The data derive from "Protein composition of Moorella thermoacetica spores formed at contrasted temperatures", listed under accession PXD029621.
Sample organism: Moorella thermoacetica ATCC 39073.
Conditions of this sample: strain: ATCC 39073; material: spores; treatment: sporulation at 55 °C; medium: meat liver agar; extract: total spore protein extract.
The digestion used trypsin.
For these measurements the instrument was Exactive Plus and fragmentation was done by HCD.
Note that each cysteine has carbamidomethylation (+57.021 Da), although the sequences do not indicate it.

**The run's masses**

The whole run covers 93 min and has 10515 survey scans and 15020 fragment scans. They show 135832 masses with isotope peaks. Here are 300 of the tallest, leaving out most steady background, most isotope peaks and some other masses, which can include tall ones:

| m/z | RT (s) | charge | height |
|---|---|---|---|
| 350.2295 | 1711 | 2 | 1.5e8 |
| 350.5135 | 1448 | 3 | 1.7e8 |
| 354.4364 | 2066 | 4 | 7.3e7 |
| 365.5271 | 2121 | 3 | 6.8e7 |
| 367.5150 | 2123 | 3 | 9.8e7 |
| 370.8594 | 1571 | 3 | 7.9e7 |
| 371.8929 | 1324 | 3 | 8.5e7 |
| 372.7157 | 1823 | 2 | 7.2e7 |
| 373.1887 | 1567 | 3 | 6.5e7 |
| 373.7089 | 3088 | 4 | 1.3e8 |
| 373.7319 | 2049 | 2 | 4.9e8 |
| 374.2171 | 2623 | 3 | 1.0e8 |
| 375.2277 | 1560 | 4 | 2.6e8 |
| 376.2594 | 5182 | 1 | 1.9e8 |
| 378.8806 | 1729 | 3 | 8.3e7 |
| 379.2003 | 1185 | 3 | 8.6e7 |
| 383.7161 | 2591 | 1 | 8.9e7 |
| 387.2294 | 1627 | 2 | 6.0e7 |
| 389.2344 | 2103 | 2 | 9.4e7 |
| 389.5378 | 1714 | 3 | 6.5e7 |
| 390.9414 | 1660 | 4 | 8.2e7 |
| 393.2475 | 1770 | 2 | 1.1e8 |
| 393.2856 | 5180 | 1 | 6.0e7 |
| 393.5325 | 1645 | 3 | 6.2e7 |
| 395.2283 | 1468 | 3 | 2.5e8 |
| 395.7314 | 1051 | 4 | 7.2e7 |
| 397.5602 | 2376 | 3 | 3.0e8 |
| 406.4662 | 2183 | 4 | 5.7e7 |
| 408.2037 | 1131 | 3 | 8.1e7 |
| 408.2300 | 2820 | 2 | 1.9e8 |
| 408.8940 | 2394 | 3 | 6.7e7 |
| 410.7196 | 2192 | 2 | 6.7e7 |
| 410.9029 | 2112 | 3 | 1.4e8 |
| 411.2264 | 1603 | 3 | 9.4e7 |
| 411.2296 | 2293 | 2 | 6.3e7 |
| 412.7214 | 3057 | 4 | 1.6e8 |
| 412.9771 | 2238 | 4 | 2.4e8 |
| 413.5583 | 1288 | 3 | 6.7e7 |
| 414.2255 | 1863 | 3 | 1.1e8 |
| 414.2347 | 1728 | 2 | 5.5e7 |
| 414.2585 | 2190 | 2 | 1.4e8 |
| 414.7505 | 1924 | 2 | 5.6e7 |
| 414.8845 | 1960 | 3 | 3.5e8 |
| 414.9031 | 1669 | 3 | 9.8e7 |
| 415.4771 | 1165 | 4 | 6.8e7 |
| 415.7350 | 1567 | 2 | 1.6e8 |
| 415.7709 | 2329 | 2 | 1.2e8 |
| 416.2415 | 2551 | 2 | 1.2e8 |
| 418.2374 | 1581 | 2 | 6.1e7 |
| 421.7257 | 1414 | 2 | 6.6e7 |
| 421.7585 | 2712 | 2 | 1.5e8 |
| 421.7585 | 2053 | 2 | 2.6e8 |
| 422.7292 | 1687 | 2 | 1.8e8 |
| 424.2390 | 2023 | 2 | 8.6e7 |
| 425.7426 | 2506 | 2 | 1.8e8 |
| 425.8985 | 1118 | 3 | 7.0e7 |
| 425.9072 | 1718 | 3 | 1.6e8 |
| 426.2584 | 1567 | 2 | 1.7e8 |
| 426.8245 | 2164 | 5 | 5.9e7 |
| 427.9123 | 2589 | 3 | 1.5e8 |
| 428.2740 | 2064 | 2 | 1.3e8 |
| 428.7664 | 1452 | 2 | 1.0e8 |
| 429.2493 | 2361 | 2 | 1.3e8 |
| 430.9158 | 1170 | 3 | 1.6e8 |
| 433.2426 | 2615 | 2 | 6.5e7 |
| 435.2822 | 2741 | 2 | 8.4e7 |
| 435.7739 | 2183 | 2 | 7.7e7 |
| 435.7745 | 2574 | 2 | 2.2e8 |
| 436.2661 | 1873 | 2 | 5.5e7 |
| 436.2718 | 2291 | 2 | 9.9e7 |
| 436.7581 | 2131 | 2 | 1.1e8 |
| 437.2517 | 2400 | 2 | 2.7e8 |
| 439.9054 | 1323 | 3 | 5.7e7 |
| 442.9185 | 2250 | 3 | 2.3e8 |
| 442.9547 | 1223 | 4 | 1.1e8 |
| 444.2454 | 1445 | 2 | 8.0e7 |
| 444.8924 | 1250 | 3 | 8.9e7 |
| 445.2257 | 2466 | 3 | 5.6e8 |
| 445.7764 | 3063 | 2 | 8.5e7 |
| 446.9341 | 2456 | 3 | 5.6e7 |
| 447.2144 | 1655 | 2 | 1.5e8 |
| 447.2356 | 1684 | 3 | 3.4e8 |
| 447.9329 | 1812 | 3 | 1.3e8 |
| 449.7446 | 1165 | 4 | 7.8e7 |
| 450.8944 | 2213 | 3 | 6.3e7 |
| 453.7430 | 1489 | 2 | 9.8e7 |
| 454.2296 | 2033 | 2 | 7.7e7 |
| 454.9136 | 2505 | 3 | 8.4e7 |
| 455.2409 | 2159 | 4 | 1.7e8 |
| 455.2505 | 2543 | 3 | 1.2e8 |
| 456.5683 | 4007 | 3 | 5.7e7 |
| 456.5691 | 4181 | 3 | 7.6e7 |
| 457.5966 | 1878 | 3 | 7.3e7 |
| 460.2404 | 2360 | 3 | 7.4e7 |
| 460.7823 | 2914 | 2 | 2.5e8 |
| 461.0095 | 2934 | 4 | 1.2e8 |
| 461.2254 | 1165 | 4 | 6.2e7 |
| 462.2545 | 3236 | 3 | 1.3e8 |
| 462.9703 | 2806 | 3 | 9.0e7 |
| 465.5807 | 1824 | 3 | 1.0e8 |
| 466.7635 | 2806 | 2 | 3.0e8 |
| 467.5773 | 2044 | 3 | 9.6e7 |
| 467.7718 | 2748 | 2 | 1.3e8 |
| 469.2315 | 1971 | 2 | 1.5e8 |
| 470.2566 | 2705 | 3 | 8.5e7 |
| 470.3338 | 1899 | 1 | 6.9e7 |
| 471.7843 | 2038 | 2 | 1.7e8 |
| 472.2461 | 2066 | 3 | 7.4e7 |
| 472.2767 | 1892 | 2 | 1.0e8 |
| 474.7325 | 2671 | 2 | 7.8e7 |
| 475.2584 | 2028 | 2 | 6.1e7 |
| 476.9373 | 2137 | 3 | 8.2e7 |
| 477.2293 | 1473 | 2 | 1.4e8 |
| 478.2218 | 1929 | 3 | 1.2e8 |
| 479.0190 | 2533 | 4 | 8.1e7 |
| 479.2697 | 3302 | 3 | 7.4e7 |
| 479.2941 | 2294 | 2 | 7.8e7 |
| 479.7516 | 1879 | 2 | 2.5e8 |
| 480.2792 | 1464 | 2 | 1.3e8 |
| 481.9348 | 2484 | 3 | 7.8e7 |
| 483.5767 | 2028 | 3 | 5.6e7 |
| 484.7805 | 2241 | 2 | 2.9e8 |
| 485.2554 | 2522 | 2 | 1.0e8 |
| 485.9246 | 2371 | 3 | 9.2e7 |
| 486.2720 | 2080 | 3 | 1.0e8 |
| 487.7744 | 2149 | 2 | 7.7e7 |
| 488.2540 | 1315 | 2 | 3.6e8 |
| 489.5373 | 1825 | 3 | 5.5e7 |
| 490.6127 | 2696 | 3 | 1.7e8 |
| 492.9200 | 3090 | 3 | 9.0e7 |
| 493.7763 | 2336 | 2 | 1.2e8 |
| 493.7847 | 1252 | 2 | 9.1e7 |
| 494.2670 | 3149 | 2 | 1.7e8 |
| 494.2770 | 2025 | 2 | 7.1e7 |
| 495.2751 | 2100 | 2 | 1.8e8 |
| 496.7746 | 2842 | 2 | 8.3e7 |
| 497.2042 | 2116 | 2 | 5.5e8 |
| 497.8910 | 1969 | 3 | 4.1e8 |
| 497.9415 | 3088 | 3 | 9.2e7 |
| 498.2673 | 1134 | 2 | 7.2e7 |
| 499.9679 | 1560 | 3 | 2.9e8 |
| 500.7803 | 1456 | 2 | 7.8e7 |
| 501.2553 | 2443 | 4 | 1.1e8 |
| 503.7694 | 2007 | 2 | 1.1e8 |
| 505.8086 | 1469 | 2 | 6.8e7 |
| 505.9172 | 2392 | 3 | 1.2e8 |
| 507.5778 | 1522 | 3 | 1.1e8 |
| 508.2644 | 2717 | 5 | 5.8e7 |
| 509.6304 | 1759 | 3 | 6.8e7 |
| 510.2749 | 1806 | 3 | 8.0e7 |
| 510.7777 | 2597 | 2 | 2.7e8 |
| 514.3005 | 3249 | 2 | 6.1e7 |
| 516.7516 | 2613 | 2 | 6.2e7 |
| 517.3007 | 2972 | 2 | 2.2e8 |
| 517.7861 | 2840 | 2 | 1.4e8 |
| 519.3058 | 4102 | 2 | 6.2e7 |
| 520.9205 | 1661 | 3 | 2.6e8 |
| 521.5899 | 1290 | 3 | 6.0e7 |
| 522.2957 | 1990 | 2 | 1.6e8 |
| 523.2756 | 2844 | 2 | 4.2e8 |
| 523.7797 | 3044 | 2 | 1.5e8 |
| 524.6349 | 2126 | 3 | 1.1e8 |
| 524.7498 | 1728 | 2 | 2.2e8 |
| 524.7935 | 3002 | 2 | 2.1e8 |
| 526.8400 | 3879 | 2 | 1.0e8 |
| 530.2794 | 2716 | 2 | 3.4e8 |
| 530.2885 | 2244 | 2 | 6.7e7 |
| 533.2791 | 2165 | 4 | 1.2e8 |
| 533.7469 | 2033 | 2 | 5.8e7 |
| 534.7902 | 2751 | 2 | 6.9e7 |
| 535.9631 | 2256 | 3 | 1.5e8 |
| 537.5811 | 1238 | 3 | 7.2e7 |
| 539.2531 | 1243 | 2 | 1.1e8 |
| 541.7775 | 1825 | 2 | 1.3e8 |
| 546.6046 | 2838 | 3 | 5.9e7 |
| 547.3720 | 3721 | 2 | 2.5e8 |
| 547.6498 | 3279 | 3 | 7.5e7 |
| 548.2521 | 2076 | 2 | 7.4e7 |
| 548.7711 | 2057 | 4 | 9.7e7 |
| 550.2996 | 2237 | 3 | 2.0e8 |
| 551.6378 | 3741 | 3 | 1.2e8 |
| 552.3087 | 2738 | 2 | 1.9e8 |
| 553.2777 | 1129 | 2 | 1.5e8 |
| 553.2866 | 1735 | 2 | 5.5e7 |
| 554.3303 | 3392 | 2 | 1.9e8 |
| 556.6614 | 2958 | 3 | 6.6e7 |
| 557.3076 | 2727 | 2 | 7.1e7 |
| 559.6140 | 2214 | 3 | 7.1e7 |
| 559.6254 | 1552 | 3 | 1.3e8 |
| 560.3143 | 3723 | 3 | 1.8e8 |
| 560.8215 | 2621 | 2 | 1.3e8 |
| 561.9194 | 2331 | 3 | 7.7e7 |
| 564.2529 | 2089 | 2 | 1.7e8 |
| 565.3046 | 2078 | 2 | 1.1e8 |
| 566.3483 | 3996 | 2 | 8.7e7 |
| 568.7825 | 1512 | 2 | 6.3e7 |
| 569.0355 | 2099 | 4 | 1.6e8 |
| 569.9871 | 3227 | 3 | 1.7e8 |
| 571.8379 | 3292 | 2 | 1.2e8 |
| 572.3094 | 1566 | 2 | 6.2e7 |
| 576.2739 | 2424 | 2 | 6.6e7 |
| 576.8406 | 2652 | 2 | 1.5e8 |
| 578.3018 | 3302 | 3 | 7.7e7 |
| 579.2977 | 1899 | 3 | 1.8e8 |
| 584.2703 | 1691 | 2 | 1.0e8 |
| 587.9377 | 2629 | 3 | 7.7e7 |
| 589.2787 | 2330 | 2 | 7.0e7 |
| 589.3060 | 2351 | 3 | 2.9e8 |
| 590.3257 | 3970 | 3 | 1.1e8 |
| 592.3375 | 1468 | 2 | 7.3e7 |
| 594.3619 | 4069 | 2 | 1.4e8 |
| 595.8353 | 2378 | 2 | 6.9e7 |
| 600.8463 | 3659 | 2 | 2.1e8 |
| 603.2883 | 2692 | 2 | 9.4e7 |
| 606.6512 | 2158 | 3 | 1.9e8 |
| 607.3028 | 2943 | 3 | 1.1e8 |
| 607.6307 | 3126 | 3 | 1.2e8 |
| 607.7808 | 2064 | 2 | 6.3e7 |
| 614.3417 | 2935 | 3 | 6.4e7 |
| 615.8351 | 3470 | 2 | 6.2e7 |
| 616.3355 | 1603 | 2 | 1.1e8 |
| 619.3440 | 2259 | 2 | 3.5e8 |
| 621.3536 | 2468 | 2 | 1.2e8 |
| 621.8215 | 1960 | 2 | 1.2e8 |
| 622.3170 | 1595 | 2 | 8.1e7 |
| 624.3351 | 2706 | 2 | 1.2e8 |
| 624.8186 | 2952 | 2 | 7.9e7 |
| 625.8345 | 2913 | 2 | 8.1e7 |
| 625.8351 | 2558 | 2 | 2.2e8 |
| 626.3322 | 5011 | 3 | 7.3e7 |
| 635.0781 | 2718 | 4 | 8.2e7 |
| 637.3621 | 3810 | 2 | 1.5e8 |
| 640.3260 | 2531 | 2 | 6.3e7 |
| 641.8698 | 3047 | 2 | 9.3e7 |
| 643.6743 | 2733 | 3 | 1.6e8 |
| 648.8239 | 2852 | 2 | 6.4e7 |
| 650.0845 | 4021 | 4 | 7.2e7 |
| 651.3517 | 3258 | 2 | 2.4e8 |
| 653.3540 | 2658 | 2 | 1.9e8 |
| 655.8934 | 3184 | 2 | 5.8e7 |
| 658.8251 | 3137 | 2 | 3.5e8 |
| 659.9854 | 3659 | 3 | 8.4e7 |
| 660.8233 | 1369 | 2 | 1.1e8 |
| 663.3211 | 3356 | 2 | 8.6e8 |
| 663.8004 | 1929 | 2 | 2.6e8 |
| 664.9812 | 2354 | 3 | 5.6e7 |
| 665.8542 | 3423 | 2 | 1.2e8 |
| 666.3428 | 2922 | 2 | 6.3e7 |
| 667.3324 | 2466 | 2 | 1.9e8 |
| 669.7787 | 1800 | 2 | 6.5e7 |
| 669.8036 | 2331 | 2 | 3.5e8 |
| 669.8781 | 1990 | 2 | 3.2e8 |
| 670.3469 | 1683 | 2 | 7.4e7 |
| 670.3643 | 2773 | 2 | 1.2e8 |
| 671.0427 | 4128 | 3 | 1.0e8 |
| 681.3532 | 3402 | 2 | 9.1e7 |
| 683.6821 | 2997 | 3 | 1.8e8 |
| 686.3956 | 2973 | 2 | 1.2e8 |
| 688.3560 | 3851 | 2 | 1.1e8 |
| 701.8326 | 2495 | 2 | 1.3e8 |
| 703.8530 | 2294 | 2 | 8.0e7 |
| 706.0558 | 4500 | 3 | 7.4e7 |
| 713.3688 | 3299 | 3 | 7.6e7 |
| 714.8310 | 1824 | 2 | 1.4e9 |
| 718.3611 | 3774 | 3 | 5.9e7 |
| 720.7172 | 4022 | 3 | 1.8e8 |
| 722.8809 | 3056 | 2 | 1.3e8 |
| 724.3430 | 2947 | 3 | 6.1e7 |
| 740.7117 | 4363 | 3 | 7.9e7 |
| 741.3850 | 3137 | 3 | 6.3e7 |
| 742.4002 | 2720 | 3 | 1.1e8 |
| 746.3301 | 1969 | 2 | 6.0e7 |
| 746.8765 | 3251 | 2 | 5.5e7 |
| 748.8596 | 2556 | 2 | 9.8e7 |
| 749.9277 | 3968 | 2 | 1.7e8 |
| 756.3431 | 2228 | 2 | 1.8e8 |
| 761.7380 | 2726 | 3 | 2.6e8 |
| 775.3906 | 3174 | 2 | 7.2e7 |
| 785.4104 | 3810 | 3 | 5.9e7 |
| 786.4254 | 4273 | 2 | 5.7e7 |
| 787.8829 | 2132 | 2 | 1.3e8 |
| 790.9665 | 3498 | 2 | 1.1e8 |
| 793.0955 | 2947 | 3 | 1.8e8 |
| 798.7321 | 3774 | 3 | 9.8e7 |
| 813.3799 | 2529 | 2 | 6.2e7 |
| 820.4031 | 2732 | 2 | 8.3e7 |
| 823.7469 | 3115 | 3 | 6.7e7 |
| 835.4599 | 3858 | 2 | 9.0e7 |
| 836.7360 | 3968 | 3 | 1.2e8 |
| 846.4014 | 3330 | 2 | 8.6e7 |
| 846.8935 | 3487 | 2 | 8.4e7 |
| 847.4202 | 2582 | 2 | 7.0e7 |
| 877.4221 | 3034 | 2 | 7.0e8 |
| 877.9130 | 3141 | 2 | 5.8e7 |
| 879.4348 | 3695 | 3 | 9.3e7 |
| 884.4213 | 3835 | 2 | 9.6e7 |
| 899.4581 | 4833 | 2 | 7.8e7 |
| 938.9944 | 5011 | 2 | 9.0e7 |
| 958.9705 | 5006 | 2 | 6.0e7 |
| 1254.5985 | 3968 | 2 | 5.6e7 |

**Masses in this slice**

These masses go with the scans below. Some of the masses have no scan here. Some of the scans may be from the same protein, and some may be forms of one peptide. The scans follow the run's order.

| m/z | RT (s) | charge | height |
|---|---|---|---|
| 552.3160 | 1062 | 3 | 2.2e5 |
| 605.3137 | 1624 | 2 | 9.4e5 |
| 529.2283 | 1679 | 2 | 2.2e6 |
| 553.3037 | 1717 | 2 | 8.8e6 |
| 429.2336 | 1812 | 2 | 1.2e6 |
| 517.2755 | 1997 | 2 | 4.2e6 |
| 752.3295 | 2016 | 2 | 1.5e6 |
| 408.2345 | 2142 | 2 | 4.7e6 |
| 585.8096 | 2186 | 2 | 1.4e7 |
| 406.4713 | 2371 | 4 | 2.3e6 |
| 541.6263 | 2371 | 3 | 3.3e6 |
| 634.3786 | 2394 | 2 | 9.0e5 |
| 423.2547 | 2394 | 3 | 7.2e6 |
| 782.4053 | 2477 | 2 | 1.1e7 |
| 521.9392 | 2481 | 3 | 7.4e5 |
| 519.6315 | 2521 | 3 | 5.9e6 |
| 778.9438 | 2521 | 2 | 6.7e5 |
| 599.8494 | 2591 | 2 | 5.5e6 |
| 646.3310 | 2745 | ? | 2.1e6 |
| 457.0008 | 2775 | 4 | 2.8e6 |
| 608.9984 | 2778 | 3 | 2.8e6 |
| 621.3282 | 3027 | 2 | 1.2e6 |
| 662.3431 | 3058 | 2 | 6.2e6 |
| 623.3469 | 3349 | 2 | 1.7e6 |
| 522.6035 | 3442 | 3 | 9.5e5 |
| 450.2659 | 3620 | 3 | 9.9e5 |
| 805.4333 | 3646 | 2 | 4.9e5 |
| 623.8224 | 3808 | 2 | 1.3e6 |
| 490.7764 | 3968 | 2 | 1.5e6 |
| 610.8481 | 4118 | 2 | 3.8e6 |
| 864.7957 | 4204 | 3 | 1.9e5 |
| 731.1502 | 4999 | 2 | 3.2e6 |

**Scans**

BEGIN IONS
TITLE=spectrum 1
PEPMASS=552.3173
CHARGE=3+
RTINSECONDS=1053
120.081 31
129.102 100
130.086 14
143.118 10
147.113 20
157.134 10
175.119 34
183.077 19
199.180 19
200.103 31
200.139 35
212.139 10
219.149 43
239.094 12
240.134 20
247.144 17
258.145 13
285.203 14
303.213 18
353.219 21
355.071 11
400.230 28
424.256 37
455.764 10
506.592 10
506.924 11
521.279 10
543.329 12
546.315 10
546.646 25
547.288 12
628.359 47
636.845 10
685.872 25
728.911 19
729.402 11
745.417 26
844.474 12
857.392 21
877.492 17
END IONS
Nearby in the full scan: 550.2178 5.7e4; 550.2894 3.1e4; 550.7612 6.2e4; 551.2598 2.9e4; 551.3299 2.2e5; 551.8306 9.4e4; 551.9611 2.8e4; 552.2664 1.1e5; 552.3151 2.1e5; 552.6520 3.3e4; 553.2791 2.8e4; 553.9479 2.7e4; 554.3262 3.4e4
Possible identities:
  KRN(+0.98)SVPARPATISTR | 0.65
  another sequence or form | 0.35
Protein: UDP-glucose 4-epimerase (Moth_0673, Q2RKP1), if the peptide is right
Marked peaks: y1 (175.12), y7 (745.42), y12(2+) (628.36), y13(2+) (685.87), b2 (285.20), b3 (400.23), b8(2+) (455.76), precursor-H2O(3+) (546.32)

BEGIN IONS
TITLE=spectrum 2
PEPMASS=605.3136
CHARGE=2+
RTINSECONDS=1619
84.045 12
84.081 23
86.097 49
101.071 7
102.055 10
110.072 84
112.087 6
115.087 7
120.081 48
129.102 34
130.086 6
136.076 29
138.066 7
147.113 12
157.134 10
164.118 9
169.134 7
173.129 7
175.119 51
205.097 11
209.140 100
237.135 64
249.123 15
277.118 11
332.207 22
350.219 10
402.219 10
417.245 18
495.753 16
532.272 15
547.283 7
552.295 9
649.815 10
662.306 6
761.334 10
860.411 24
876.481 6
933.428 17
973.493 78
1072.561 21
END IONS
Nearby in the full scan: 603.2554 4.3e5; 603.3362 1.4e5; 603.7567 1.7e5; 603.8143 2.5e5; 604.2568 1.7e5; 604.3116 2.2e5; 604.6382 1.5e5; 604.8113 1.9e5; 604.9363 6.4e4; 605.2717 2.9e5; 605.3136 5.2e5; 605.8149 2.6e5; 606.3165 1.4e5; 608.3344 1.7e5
Possible identities:
  HVIVNDDLER | 0.99
Protein: Guanylate kinase (Moth_2099, Q2RGP8)
Marked peaks: y1 (175.12), y3 (417.25), y4 (532.27), y6 (761.33), y7 (860.41), y8 (973.49), y9 (1072.56), b2 (237.14), b3 (350.22), b3-H2O (332.21), a2 (209.14), imm E-H2O (84.05), imm L/I (86.10), imm E (102.06), imm H (110.07), imm R-NH3 (112.09)

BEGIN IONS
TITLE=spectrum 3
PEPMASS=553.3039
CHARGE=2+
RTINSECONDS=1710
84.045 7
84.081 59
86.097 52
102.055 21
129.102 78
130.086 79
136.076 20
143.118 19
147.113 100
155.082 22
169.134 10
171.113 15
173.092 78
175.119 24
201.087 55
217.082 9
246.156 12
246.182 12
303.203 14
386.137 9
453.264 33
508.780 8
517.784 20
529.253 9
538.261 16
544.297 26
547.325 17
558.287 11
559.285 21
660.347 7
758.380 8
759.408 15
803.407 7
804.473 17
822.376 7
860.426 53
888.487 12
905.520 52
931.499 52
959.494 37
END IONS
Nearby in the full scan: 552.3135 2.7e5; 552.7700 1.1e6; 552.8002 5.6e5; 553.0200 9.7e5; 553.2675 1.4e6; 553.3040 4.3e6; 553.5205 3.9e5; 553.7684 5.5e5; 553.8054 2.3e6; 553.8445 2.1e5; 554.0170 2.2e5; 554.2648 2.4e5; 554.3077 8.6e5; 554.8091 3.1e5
Possible identities: unidentified

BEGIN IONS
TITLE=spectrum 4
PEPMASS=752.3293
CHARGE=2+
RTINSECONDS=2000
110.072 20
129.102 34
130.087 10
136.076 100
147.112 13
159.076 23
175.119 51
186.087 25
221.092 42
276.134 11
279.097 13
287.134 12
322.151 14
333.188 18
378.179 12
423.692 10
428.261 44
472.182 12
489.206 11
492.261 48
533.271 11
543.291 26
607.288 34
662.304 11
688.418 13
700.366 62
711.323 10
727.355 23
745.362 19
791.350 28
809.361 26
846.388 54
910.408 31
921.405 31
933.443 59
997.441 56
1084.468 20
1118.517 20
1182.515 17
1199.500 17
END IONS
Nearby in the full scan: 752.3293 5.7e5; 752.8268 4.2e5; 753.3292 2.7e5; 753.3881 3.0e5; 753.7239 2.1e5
Possible identities: not identified

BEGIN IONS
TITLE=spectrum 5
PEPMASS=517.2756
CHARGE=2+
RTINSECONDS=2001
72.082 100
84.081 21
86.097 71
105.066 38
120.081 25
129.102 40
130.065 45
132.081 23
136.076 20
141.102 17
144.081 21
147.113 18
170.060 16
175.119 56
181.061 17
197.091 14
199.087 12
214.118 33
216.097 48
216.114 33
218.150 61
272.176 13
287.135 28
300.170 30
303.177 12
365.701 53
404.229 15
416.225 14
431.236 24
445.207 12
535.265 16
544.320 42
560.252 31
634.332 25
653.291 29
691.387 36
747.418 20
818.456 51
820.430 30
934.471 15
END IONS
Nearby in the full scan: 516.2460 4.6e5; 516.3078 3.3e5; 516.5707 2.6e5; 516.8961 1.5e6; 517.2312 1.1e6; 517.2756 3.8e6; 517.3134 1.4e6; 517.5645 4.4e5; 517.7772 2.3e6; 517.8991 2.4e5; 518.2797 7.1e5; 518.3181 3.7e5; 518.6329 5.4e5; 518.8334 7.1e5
Possible identities:
  SQALVCSIR | 0.90
Protein: 3'-5' exonuclease DinG (dinG, Q2RJC1)
Marked peaks: y1 (175.12), y4 (535.27), y5 (634.33), y6 (747.42), y7 (818.46), b2 (216.10), b3 (287.14), y6-NH3(2+) (365.70), imm V (72.08), imm L/I (86.10)
Likely co-fragmented peptide: VNEFLQQR, 2+, precursor 517.27. Ions: b2 (214.12), y2 (303.18), y3 (431.24), y4 (544.32), y5 (691.39), y6 (820.43), y7 (934.47)

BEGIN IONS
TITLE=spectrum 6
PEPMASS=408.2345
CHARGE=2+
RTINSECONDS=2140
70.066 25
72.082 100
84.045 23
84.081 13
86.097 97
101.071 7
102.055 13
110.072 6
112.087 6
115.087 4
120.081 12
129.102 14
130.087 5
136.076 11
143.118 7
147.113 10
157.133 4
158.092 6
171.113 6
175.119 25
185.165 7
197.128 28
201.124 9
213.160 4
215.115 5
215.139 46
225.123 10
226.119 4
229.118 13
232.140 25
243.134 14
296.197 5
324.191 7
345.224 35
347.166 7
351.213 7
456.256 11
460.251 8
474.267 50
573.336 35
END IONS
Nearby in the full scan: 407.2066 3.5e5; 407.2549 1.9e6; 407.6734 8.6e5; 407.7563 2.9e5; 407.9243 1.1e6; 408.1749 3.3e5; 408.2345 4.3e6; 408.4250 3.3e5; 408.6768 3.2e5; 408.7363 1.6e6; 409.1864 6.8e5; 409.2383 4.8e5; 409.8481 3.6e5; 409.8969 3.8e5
Possible identities:
  ELVELGR | 0.99
Protein: Thiamine-phosphate synthase (thiE, Q2RGI8) (or a close relative)
Marked peaks: y1 (175.12), y2 (232.14), y3 (345.22), y4 (474.27), y5 (573.34), b2 (243.13), y1-NH3 (158.09), y2-NH3 (215.12), y4-H2O (456.26), b2-H2O (225.12), b3-H2O (324.19), a1 (102.06), a2 (215.14), internal LG-CO (143.12), internal LG (171.11), internal LV-CO (185.17), internal VE-CO (201.12), internal LV (213.16), internal VE (229.12), imm V (72.08), imm E-H2O (84.05), imm L/I (86.10), imm R-NH3 (112.09)

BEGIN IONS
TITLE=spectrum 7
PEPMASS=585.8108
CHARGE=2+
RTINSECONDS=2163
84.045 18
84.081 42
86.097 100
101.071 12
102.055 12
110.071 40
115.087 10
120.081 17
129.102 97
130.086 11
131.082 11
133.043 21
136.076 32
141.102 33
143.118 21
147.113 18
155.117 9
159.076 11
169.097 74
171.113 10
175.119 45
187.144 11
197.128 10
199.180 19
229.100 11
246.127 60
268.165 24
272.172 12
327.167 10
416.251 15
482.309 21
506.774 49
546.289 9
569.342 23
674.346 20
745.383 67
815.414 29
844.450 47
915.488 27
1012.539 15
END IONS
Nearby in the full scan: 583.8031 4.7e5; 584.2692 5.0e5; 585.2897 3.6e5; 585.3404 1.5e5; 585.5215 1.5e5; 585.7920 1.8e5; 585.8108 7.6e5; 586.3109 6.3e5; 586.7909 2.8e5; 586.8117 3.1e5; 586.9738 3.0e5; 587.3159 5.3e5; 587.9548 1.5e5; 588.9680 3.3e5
Possible identities:
  GTPAVAQELER | 0.99
Protein: Small ribosomal subunit protein bS6 (rpsF, Q2RM72)
Marked peaks: y1 (175.12), y4 (546.29), y5 (674.35), y6 (745.38), y7 (844.45), y8 (915.49), y9 (1012.54), y9(2+) (506.77), b2 (159.08), b4 (327.17), a2 (131.08), internal PAV (268.17), imm E-H2O (84.05), imm L/I (86.10), imm Q (101.07), imm E (102.06)

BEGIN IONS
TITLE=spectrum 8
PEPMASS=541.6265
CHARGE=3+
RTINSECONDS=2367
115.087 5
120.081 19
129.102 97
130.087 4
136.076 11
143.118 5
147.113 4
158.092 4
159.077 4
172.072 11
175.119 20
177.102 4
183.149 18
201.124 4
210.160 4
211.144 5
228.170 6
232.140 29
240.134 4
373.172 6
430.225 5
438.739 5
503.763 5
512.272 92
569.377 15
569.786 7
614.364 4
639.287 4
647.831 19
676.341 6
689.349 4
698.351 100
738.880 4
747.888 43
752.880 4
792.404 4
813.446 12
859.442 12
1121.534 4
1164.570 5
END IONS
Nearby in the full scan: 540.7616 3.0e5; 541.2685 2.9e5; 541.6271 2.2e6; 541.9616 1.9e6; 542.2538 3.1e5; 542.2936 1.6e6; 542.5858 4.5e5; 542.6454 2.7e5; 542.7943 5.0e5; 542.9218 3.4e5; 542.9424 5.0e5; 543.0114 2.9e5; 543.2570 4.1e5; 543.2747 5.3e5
Possible identities:
  KVTGVDFPVRYEGR | 0.99
Protein: UDP-glucose 4-epimerase (Moth_0673, Q2RKP1)
Marked peaks: y1 (175.12), y2 (232.14), y7(2+) (438.74), y8(2+) (512.27), y9(2+) (569.79), y11(2+) (647.83), y12(2+) (698.35), y13(2+) (747.89), b2 (228.17), y1-NH3 (158.09), y7-NH3 (859.44), y7-NH3(2+) (430.23), y8-NH3(2+) (503.76), y9-NH3 (1121.53), y12-H2O(2+) (689.35), y13-H2O(2+) (738.88), b2-H2O (210.16), b2-NH3 (211.14), internal TG (159.08), internal VT (201.12), internal TGVD (373.17), imm F (120.08), imm Y (136.08)

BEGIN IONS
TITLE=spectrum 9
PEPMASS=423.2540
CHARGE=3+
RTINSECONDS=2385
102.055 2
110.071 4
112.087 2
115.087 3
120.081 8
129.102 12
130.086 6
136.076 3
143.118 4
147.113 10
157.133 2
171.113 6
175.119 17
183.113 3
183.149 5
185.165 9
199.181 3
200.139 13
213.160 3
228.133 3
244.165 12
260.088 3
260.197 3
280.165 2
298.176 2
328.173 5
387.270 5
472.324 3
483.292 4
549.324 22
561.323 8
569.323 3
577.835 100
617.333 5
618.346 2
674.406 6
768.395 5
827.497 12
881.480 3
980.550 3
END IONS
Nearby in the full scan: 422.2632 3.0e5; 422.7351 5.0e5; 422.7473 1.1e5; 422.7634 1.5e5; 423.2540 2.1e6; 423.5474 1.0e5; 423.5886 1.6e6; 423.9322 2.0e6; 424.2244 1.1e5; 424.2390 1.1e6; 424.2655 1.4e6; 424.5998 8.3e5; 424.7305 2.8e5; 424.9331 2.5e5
Possible identities:
  LGGGRPTLELVR | 0.99
Protein: Thiamine-phosphate synthase (thiE, Q2RGI8)
Marked peaks: y1 (175.12), y3 (387.27), y7 (827.50), y10(2+) (549.32), y11(2+) (577.84), b2 (171.11), b3 (228.13), b9 (881.48), y8-H2O(2+) (483.29), y11-NH3(2+) (569.32), a2 (143.12), a3 (200.14), internal LV-CO (185.17), internal LV (213.16), internal GGGR (328.17), imm E (102.06), imm R-NH3 (112.09)

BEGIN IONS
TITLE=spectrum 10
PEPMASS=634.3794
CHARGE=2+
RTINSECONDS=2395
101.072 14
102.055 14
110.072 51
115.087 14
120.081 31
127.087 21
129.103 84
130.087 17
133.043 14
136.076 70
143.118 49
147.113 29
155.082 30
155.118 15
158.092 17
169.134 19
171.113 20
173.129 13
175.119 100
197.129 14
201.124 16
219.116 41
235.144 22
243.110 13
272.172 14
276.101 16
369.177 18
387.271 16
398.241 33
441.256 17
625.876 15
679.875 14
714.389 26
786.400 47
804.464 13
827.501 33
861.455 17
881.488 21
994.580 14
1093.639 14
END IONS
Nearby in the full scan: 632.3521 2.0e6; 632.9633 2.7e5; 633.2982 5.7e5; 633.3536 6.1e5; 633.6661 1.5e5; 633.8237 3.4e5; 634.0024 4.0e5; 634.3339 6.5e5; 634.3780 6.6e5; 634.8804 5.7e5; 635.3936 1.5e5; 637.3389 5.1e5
The same neutral mass as scan 9, at another charge and at about the same time. Recurring here: that scan's b2, b9, y1, y3 and y7.
Possible identities:
  LGGGRPTLELVR | 0.90
Protein: Thiamine-phosphate synthase (thiE, Q2RGI8)
Marked peaks: y1 (175.12), y3 (387.27), y7 (827.50), b2 (171.11), b5 (441.26), b9 (881.49), b10 (994.58), b11 (1093.64), y1-NH3 (158.09), a2 (143.12), imm E (102.06)

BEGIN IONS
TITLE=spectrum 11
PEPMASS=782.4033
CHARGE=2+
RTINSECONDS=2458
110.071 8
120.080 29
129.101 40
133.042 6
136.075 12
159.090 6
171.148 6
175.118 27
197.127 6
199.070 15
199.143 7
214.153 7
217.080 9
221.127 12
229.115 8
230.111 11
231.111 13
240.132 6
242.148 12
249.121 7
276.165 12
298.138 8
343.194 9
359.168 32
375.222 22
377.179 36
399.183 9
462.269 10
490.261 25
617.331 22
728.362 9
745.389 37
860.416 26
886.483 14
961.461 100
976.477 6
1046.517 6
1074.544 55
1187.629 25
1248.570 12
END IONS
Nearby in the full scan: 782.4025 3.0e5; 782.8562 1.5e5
Possible identities:
  FTQLITDQGGQVTR | 0.90
Protein: Small ribosomal subunit protein bS6 (rpsF, Q2RM72)
Marked peaks: y1 (175.12), y2 (276.17), y6 (617.33), y7 (745.39), y8 (860.42), y9 (961.46), y10 (1074.54), y11 (1187.63), b2 (249.12), b3 (377.18), b4 (490.26), y7-NH3 (728.36), b2-H2O (231.11), b3-H2O (359.17), a2 (221.13), a4 (462.27), internal TD-H2O (199.07), internal QL-CO (214.15), internal TD (217.08), internal TQ (230.11), internal QL (242.15), internal TQL (343.19), imm F (120.08)

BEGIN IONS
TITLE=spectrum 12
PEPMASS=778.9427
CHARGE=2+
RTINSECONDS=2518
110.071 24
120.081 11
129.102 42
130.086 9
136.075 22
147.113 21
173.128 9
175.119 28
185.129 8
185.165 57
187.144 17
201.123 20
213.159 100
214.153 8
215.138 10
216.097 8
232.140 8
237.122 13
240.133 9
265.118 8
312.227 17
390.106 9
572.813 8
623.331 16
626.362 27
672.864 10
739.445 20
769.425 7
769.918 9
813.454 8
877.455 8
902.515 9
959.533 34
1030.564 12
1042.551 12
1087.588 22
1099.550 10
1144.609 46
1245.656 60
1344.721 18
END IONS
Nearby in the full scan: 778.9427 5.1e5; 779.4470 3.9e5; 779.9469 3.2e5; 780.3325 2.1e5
Possible identities:
  VLVTGGAGYIGSHVVK | 0.99
Protein: UDP-glucose 4-epimerase (Moth_0673, Q2RKP1)
Marked peaks: y1 (147.11), y6 (626.36), y7 (739.45), y8 (902.52), y9 (959.53), y10 (1030.56), y11 (1087.59), y12 (1144.61), y12(2+) (572.81), y13 (1245.66), y13(2+) (623.33), y14 (1344.72), y14(2+) (672.86), b2 (213.16), b3 (312.23), y1-H2O (129.10), y1-NH3 (130.09), a2 (185.17), internal VT-CO (173.13), internal VT (201.12), internal TGG (216.10), imm H (110.07), imm Y (136.08)

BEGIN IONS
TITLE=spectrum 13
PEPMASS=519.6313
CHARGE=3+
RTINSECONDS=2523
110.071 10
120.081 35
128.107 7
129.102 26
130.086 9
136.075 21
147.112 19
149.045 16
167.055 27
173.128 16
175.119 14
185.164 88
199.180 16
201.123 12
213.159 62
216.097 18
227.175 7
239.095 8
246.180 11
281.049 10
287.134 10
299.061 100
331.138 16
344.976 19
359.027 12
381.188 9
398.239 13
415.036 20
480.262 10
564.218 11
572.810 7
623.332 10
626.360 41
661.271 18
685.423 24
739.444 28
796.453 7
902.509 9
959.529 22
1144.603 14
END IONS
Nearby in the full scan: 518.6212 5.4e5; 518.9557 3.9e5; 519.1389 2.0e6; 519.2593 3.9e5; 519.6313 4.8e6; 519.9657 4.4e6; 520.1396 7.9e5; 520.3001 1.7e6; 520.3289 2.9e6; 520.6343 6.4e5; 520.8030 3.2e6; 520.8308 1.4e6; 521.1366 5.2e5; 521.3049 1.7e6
The same neutral mass as scan 12, at another charge and at about the same time. Shared peaks include that scan's y1, y6, y7, y8, y9, y12, y12(2+) and y13(2+).
Possible identities:
  VLVTGGAGYIGSHVVK | 0.99
Protein: UDP-glucose 4-epimerase (Moth_0673, Q2RKP1)
Marked peaks: y1 (147.11), y2 (246.18), y3(2+) (173.13), y6 (626.36), y7 (739.44), y8 (902.51), y9 (959.53), y12 (1144.60), y12(2+) (572.81), y13(2+) (623.33), b2 (213.16), y1-H2O (129.10), y1-NH3 (130.09), a2 (185.16), internal VT (201.12), internal TGG (216.10), internal TGGA (287.13), internal GSHV (381.19), imm H (110.07), imm Y (136.08)

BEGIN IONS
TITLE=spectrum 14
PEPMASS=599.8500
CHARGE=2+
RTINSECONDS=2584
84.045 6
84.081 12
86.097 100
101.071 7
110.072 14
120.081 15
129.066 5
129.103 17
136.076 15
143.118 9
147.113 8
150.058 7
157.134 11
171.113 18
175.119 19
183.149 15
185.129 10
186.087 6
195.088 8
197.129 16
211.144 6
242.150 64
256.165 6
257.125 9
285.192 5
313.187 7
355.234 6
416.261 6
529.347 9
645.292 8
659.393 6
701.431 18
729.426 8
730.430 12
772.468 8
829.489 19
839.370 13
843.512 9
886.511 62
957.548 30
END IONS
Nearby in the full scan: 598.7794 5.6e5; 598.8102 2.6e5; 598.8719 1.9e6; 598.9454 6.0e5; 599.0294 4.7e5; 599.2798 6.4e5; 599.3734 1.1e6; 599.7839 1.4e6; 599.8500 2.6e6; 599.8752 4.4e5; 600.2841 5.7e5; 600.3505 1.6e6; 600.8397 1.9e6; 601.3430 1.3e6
Possible identities:
  GALAGGATAIQLR | 0.99
Protein: Thiamine-phosphate synthase (thiE, Q2RGI8)
Marked peaks: y1 (175.12), y3 (416.26), y4 (529.35), y6 (701.43), y7 (772.47), y8 (829.49), y9 (886.51), y10 (957.55), b2 (129.07), b3 (242.15), b4 (313.19), a2 (101.07), a4 (285.19), internal AL-CO (157.13), internal AL (185.13), internal AGG (186.09), internal ALA (256.17), internal AGGA (257.13), internal IQL (355.23), imm Q-NH3 (84.05), imm L/I (86.10)

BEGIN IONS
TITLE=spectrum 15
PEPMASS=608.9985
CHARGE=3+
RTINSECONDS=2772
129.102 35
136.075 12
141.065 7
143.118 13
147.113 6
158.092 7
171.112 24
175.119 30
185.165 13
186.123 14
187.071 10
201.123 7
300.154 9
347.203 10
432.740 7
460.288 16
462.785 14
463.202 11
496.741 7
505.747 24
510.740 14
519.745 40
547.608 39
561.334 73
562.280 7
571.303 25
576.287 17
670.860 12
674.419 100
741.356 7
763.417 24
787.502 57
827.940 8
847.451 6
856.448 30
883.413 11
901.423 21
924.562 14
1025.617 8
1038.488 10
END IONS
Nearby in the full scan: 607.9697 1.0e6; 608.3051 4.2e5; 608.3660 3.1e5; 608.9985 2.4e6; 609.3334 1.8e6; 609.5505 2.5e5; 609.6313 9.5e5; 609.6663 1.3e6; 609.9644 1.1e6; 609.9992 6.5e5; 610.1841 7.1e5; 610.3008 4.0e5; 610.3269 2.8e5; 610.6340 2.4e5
Possible identities:
  IGEGKEDATHLITLATR | 0.99
Protein: UDP-glucose 4-epimerase (Moth_0673, Q2RKP1)
Marked peaks: y1 (175.12), y3 (347.20), y4 (460.29), y5 (561.33), y6 (674.42), y7 (787.50), y8 (924.56), y8(2+) (462.79), y9 (1025.62), y12(2+) (670.86), y14(2+) (763.42), y15(2+) (827.94), y16(2+) (856.45), y16(3+) (571.30), b2 (171.11), b3 (300.15), b9 (901.42), b10 (1038.49), b10(2+) (519.75), b11(2+) (576.29), y1-NH3 (158.09), y16-H2O(2+) (847.45), b9-H2O (883.41), b10-H2O(2+) (510.74), a2 (143.12), internal GK (186.12), internal GE (187.07)

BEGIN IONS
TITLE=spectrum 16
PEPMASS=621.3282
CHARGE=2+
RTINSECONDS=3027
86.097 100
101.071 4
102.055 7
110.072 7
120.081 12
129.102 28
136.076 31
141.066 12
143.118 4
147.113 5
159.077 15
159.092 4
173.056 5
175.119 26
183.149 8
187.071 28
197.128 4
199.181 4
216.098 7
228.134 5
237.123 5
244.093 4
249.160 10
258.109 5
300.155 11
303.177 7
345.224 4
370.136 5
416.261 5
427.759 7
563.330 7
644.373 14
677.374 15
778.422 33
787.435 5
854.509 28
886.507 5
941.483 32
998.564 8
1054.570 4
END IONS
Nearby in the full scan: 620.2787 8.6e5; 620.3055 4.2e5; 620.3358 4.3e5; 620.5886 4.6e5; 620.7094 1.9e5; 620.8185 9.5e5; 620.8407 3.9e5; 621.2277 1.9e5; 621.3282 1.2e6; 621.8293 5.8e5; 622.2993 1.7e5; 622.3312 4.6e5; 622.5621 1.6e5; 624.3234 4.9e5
Possible identities:
  GDAGSPIGLEGLR | 0.99
Protein: Thiamine-phosphate synthase (thiE, Q2RGI8)
Marked peaks: y1 (175.12), y3 (345.22), y6 (644.37), y8 (854.51), y8(2+) (427.76), y10 (998.56), b2 (173.06), b3 (244.09), b5-H2O (370.14), a3 (216.10), internal GLE (300.16), imm L/I (86.10), imm E (102.06)

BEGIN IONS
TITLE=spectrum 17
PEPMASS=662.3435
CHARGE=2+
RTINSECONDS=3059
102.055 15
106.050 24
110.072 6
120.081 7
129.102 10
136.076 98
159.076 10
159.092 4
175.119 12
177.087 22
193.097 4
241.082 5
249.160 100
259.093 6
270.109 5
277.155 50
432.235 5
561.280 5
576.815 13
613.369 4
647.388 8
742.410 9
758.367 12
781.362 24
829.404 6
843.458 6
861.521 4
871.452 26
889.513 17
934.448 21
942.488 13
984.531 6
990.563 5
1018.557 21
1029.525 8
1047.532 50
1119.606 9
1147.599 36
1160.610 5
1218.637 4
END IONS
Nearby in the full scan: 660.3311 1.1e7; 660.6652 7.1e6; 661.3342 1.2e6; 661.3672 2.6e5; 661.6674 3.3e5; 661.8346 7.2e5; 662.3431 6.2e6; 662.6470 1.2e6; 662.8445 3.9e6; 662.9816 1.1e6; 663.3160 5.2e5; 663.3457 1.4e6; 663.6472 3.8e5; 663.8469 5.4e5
Possible identities:
  YLITRLEEEAS | 0.99
Protein: Small ribosomal subunit protein bS6 (rpsF, Q2RM72)
Marked peaks: y1 (106.05), y2 (177.09), y8 (934.45), y9 (1047.53), y10 (1160.61), b2 (277.16), b5 (647.39), b7 (889.51), b8 (1018.56), b9 (1147.60), b10 (1218.64), y2-H2O (159.08), y9-H2O (1029.53), a2 (249.16), a7 (861.52), a8 (990.56), a9 (1119.61), internal EE-H2O (241.08), internal EE (259.09), imm E (102.06), imm Y (136.08)

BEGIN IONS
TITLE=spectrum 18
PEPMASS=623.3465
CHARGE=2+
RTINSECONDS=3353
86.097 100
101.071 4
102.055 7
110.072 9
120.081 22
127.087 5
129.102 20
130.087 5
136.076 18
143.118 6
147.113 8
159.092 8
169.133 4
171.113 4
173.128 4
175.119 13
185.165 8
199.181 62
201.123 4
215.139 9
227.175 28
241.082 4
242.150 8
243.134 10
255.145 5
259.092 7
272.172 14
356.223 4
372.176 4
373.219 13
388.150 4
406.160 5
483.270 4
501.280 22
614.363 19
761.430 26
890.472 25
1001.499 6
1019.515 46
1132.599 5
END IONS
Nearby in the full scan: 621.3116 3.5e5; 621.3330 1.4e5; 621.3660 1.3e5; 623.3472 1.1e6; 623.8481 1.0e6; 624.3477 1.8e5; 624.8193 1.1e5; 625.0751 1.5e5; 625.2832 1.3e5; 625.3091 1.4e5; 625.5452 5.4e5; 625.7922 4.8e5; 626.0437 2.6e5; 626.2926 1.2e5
Possible identities:
  LLEEFIQTPR | 0.99
Protein: 3'-5' exonuclease DinG (dinG, Q2RJC1)
Marked peaks: y1 (175.12), y2 (272.17), y3 (373.22), y4 (501.28), y5 (614.36), y6 (761.43), y7 (890.47), y8 (1019.52), y9 (1132.60), b2 (227.18), y2-NH3 (255.15), y4-H2O (483.27), y8-H2O (1001.50), a2 (199.18), internal LE-CO (215.14), internal EE-H2O (241.08), internal IQ (242.15), internal LE (243.13), internal EE (259.09), internal LEE (372.18), internal EEF-H2O (388.15), internal EEF (406.16), imm L/I (86.10), imm Q (101.07), imm E (102.06), imm F (120.08)

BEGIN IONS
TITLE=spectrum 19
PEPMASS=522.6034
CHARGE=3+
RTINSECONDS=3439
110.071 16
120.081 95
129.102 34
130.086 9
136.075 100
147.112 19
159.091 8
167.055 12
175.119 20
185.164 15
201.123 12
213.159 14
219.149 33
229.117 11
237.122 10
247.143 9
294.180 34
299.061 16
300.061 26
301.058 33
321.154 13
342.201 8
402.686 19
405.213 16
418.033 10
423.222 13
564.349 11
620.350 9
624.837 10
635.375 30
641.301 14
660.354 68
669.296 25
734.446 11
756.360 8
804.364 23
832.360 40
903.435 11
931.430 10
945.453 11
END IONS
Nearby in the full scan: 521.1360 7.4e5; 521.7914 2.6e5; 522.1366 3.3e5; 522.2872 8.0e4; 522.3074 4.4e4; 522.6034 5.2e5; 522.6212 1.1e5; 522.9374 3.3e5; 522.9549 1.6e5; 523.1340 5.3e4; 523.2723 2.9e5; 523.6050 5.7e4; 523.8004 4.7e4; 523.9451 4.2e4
Possible identities:
  YREGYYVLVEFK | 0.99
Protein: Small ribosomal subunit protein bS6 (rpsF, Q2RM72)
Marked peaks: y1 (147.11), y2 (294.18), y3 (423.22), y5 (635.38), y6 (734.45), b5 (669.30), b6 (832.36), b7 (931.43), y1-H2O (129.10), y1-NH3 (130.09), y3-H2O (405.21), a5 (641.30), a6 (804.36), a7 (903.44), internal VL-CO (185.16), internal VE-CO (201.12), internal VL (213.16), internal VE (229.12), internal LVE (342.20), imm F (120.08), imm Y (136.08)

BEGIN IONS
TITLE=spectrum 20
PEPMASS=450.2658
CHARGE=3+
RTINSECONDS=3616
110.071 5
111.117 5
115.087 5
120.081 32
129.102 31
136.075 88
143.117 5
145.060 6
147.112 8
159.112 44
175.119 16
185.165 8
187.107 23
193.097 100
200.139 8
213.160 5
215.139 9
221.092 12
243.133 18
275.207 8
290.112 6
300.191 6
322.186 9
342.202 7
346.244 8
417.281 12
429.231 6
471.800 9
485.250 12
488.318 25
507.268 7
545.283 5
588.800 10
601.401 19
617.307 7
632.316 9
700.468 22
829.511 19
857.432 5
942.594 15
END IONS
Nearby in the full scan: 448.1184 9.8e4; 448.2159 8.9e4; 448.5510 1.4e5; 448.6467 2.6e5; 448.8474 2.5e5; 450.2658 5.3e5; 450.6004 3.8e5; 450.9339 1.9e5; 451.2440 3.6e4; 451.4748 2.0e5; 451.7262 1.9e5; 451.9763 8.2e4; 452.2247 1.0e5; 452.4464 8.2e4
Possible identities:
  GYSVLEVIAAAKK | 0.99
Protein: UDP-glucose 4-epimerase (Moth_0673, Q2RKP1)
Marked peaks: y1 (147.11), y2 (275.21), y3 (346.24), y4 (417.28), y5 (488.32), y6 (601.40), y7 (700.47), y8 (829.51), y9 (942.59), y9(2+) (471.80), b2 (221.09), y1-H2O (129.10), b3-H2O (290.11), a2 (193.10), internal SV-CO (159.11), internal VL-CO (185.17), internal SV (187.11), internal AK (200.14), internal VL (213.16), internal LE-CO (215.14), internal LE (243.13), internal SVL (300.19), internal VLE (342.20), internal SVLE (429.23), imm Y (136.08)

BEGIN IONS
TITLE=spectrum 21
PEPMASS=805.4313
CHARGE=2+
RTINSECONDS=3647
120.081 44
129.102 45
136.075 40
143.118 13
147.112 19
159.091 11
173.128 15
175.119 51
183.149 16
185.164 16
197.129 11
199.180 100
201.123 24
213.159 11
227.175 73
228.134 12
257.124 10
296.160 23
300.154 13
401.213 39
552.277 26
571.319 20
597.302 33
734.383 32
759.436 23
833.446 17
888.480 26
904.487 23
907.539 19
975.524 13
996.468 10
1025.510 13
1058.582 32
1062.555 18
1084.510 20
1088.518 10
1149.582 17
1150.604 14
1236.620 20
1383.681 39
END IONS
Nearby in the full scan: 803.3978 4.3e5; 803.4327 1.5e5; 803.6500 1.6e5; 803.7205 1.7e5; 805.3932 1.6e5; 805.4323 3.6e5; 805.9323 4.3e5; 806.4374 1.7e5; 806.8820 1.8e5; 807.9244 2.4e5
Possible identities:
  LIFSSSAAVYGIPER | 0.99
Protein: UDP-glucose 4-epimerase (Moth_0673, Q2RKP1)
Marked peaks: y1 (175.12), y3 (401.21), y5 (571.32), y6 (734.38), y7 (833.45), y8 (904.49), y9 (975.52), y10 (1062.56), y11 (1149.58), y12 (1236.62), y13 (1383.68), b2 (227.18), a2 (199.18), imm F (120.08), imm Y (136.08)

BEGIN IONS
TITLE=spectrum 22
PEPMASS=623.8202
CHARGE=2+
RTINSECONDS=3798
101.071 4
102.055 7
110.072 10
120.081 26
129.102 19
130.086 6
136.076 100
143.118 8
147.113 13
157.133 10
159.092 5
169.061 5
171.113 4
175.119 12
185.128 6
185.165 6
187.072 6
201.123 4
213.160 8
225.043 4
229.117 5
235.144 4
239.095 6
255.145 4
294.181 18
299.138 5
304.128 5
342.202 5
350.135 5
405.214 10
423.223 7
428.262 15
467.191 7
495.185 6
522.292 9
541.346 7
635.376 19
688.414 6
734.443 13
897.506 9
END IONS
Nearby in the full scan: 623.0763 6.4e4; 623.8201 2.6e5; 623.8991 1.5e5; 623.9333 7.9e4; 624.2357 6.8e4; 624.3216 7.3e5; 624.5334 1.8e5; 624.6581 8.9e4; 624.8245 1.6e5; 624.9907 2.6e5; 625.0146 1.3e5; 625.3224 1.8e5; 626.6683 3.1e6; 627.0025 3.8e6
Compared with scan 19, the neutral mass is about 319.16 Da lighter. Recurring here: that scan's y1, y2, y3, y5 and y6. Shifted by that mass: that scan's b5 to 350.14 (b3 here).
Possible identities:
  EGYYVLVEFK | 0.99
Protein: Small ribosomal subunit protein bS6 (rpsF, Q2RM72)
Marked peaks: y1 (147.11), y2 (294.18), y3 (423.22), y4 (522.29), y5 (635.38), y6 (734.44), y7 (897.51), b2 (187.07), b3 (350.14), y1-H2O (129.10), y1-NH3 (130.09), y3-H2O (405.21), b2-H2O (169.06), b4-H2O (495.19), a1 (102.06), internal VL-CO (185.17), internal VE-CO (201.12), internal VL (213.16), internal VE (229.12), internal LVE (342.20), imm F (120.08), imm Y (136.08)

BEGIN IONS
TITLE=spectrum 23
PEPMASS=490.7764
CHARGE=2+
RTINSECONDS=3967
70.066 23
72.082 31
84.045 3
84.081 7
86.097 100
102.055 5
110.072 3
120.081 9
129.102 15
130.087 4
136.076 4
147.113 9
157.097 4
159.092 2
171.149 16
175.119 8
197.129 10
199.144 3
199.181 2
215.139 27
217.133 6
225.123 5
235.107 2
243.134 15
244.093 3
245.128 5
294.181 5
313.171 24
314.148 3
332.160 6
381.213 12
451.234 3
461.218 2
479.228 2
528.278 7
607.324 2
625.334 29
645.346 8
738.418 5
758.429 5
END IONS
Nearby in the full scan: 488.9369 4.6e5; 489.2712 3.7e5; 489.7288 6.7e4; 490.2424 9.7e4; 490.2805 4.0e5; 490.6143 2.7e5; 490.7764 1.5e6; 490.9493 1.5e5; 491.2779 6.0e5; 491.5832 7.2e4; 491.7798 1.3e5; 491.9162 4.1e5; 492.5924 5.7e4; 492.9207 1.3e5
Possible identities:
  ELLPFSFK | 0.99
Protein: 3'-5' exonuclease DinG (dinG, Q2RJC1)
Marked peaks: y1 (147.11), y2 (294.18), y3 (381.21), y4 (528.28), y5 (625.33), y5(2+) (313.17), y6 (738.42), b2 (243.13), y1-H2O (129.10), y1-NH3 (130.09), y5-H2O (607.32), b2-H2O (225.12), a1 (102.06), a2 (215.14), internal PF-CO (217.13), internal FS (235.11), internal PF (245.13), internal PFS-H2O (314.15), internal PFS (332.16), internal PFSF (479.23), imm P (70.07), imm E-H2O (84.05), imm K-NH3 (84.08), imm L/I (86.10), imm F (120.08)

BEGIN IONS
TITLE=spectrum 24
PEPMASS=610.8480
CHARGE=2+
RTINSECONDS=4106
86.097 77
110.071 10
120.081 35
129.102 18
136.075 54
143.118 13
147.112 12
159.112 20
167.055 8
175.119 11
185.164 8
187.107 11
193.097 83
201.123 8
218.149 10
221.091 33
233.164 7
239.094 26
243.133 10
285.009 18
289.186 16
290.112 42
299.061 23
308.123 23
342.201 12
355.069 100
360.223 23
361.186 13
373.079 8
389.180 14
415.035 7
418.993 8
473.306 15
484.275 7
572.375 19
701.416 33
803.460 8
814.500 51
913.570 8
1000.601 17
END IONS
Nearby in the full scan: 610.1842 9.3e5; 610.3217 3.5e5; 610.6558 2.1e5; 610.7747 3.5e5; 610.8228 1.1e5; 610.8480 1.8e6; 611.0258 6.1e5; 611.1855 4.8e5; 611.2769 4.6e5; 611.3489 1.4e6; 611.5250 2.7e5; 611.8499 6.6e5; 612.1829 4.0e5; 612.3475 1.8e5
Compared with scan 20, this peptide measures about 128.09 Da lighter. Shared peaks include that scan's b2 and y1. Moved by the same mass: scan 20's y3 to 218.15 (y2 here), y4 to 289.19 (y3 here), y5 to 360.22 (y4 here), y6 to 473.31 (y5 here), y7 to 572.38 (y6 here).
Possible identities:
  GYSVLEVIAAAK | 0.99
Protein: UDP-glucose 4-epimerase (Moth_0673, Q2RKP1)
Marked peaks: y1 (147.11), y2 (218.15), y3 (289.19), y4 (360.22), y5 (473.31), y6 (572.38), y7 (701.42), y8 (814.50), y9 (913.57), y10 (1000.60), b2 (221.09), b3 (308.12), y1-H2O (129.10), y2-NH3 (201.12), b3-H2O (290.11), b4-H2O (389.18), a2 (193.10), internal SV-CO (159.11), internal SV (187.11), internal LE (243.13), internal VLE (342.20), imm L/I (86.10), imm Y (136.08)

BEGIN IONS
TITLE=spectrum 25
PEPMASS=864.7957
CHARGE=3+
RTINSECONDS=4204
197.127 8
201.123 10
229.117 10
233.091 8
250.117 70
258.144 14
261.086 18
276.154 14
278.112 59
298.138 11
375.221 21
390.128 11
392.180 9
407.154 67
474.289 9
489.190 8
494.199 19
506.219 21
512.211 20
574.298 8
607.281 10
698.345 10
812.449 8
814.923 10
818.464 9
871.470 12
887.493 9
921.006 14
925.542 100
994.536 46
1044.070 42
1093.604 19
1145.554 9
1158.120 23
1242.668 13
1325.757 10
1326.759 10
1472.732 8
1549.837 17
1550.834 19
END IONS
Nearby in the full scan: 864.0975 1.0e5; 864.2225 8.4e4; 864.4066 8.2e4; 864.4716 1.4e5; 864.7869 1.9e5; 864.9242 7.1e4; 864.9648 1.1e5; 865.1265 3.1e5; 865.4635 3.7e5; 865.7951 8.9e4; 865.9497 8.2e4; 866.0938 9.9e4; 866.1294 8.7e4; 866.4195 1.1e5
Possible identities:
  NYEVVFVIRPDLEAEATTAVVEK | 0.90
Protein: Small ribosomal subunit protein bS6 (rpsF, Q2RM72)
Marked peaks: y2 (276.15), y3 (375.22), y4 (474.29), y8 (818.46), y11(2+) (574.30), y14 (1472.73), y15(2+) (814.92), y16(2+) (871.47), y17(2+) (921.01), y18(2+) (994.54), y19(2+) (1044.07), y20(2+) (1093.60), y21(2+) (1158.12), b2 (278.11), b3 (407.15), b4 (506.22), y2-H2O (258.14), y12-H2O (1242.67), b2-NH3 (261.09), b3-NH3 (390.13), b4-NH3 (489.19), a2 (250.12), internal EV-CO (201.12), internal EV (229.12), internal YEV (392.18)

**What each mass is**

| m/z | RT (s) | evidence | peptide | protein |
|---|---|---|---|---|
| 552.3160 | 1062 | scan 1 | KRN(+0.98)SVPARPATISTR (uncertain) | UDP-glucose 4-epimerase (Q2RKP1), if the peptide is right |
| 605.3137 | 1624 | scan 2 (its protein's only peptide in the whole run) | HVIVNDDLER | Guanylate kinase (Q2RGP8) (rests on one peptide) |
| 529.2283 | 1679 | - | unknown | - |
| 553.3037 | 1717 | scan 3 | unknown | - |
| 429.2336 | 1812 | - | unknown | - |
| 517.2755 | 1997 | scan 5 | SQALVCSIR | dinG |
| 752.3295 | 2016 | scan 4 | unknown | - |
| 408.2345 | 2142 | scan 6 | ELVELGR | thiE (or a close relative) |
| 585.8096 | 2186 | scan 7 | GTPAVAQELER | rpsF |
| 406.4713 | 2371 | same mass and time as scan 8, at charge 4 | KVTGVDFPVRYEGR | UDP-glucose 4-epimerase (Q2RKP1) |
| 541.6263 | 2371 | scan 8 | KVTGVDFPVRYEGR | UDP-glucose 4-epimerase (Q2RKP1) |
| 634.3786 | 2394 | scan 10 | LGGGRPTLELVR | thiE |
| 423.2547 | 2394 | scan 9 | LGGGRPTLELVR | thiE |
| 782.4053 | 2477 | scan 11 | FTQLITDQGGQVTR | rpsF |
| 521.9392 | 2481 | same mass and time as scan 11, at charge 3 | FTQLITDQGGQVTR | rpsF |
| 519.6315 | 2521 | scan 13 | VLVTGGAGYIGSHVVK | UDP-glucose 4-epimerase (Q2RKP1) |
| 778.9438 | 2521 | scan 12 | VLVTGGAGYIGSHVVK | UDP-glucose 4-epimerase (Q2RKP1) |
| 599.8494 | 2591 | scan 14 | GALAGGATAIQLR | thiE |
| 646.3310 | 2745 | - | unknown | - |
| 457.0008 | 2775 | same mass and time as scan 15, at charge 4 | IGEGKEDATHLITLATR | UDP-glucose 4-epimerase (Q2RKP1) |
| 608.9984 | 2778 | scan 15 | IGEGKEDATHLITLATR | UDP-glucose 4-epimerase (Q2RKP1) |
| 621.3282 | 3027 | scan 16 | GDAGSPIGLEGLR | thiE |
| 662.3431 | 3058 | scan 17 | YLITRLEEEAS | rpsF |
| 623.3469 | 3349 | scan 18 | LLEEFIQTPR | dinG |
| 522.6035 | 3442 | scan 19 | YREGYYVLVEFK | rpsF |
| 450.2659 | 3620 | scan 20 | GYSVLEVIAAAKK | UDP-glucose 4-epimerase (Q2RKP1) |
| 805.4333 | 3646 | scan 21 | LIFSSSAAVYGIPER | UDP-glucose 4-epimerase (Q2RKP1) |
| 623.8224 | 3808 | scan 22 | EGYYVLVEFK | rpsF |
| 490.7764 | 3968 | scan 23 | ELLPFSFK | dinG |
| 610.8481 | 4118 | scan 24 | GYSVLEVIAAAK | UDP-glucose 4-epimerase (Q2RKP1) |
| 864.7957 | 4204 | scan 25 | NYEVVFVIRPDLEAEATTAVVEK | rpsF |
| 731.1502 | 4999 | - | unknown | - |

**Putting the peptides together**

- Scans 5, 18 and 23: 3 peptides of 3'-5' exonuclease DinG (dinG, Q2RJC1). These scans cover residues 322-329, 707-715 and 787-796 of its 921 residues.
- Scans 6, 9, 10, 14 and 16: 4 peptides of Thiamine-phosphate synthase (thiE, Q2RGI8). These scans cover residues 14-38, 46-52 and 137-149 of its 210 residues. 1 of the peptides could also come from a close relative.
- Scans 7, 11, 17, 19, 22 and 25: 6 peptides of Small ribosomal subunit protein bS6 (rpsF, Q2RM72). These scans cover residues 3-39, 55-77 and 88-98 of its 98 residues.
- Scans 8, 12, 13, 15, 20, 21 and 24: 6 peptides of UDP-glucose 4-epimerase (Moth_0673, Q2RKP1). These scans cover residues 4-19, 112-126, 180-196 and 256-281 of its 337 residues. Scan 1 may belong here too.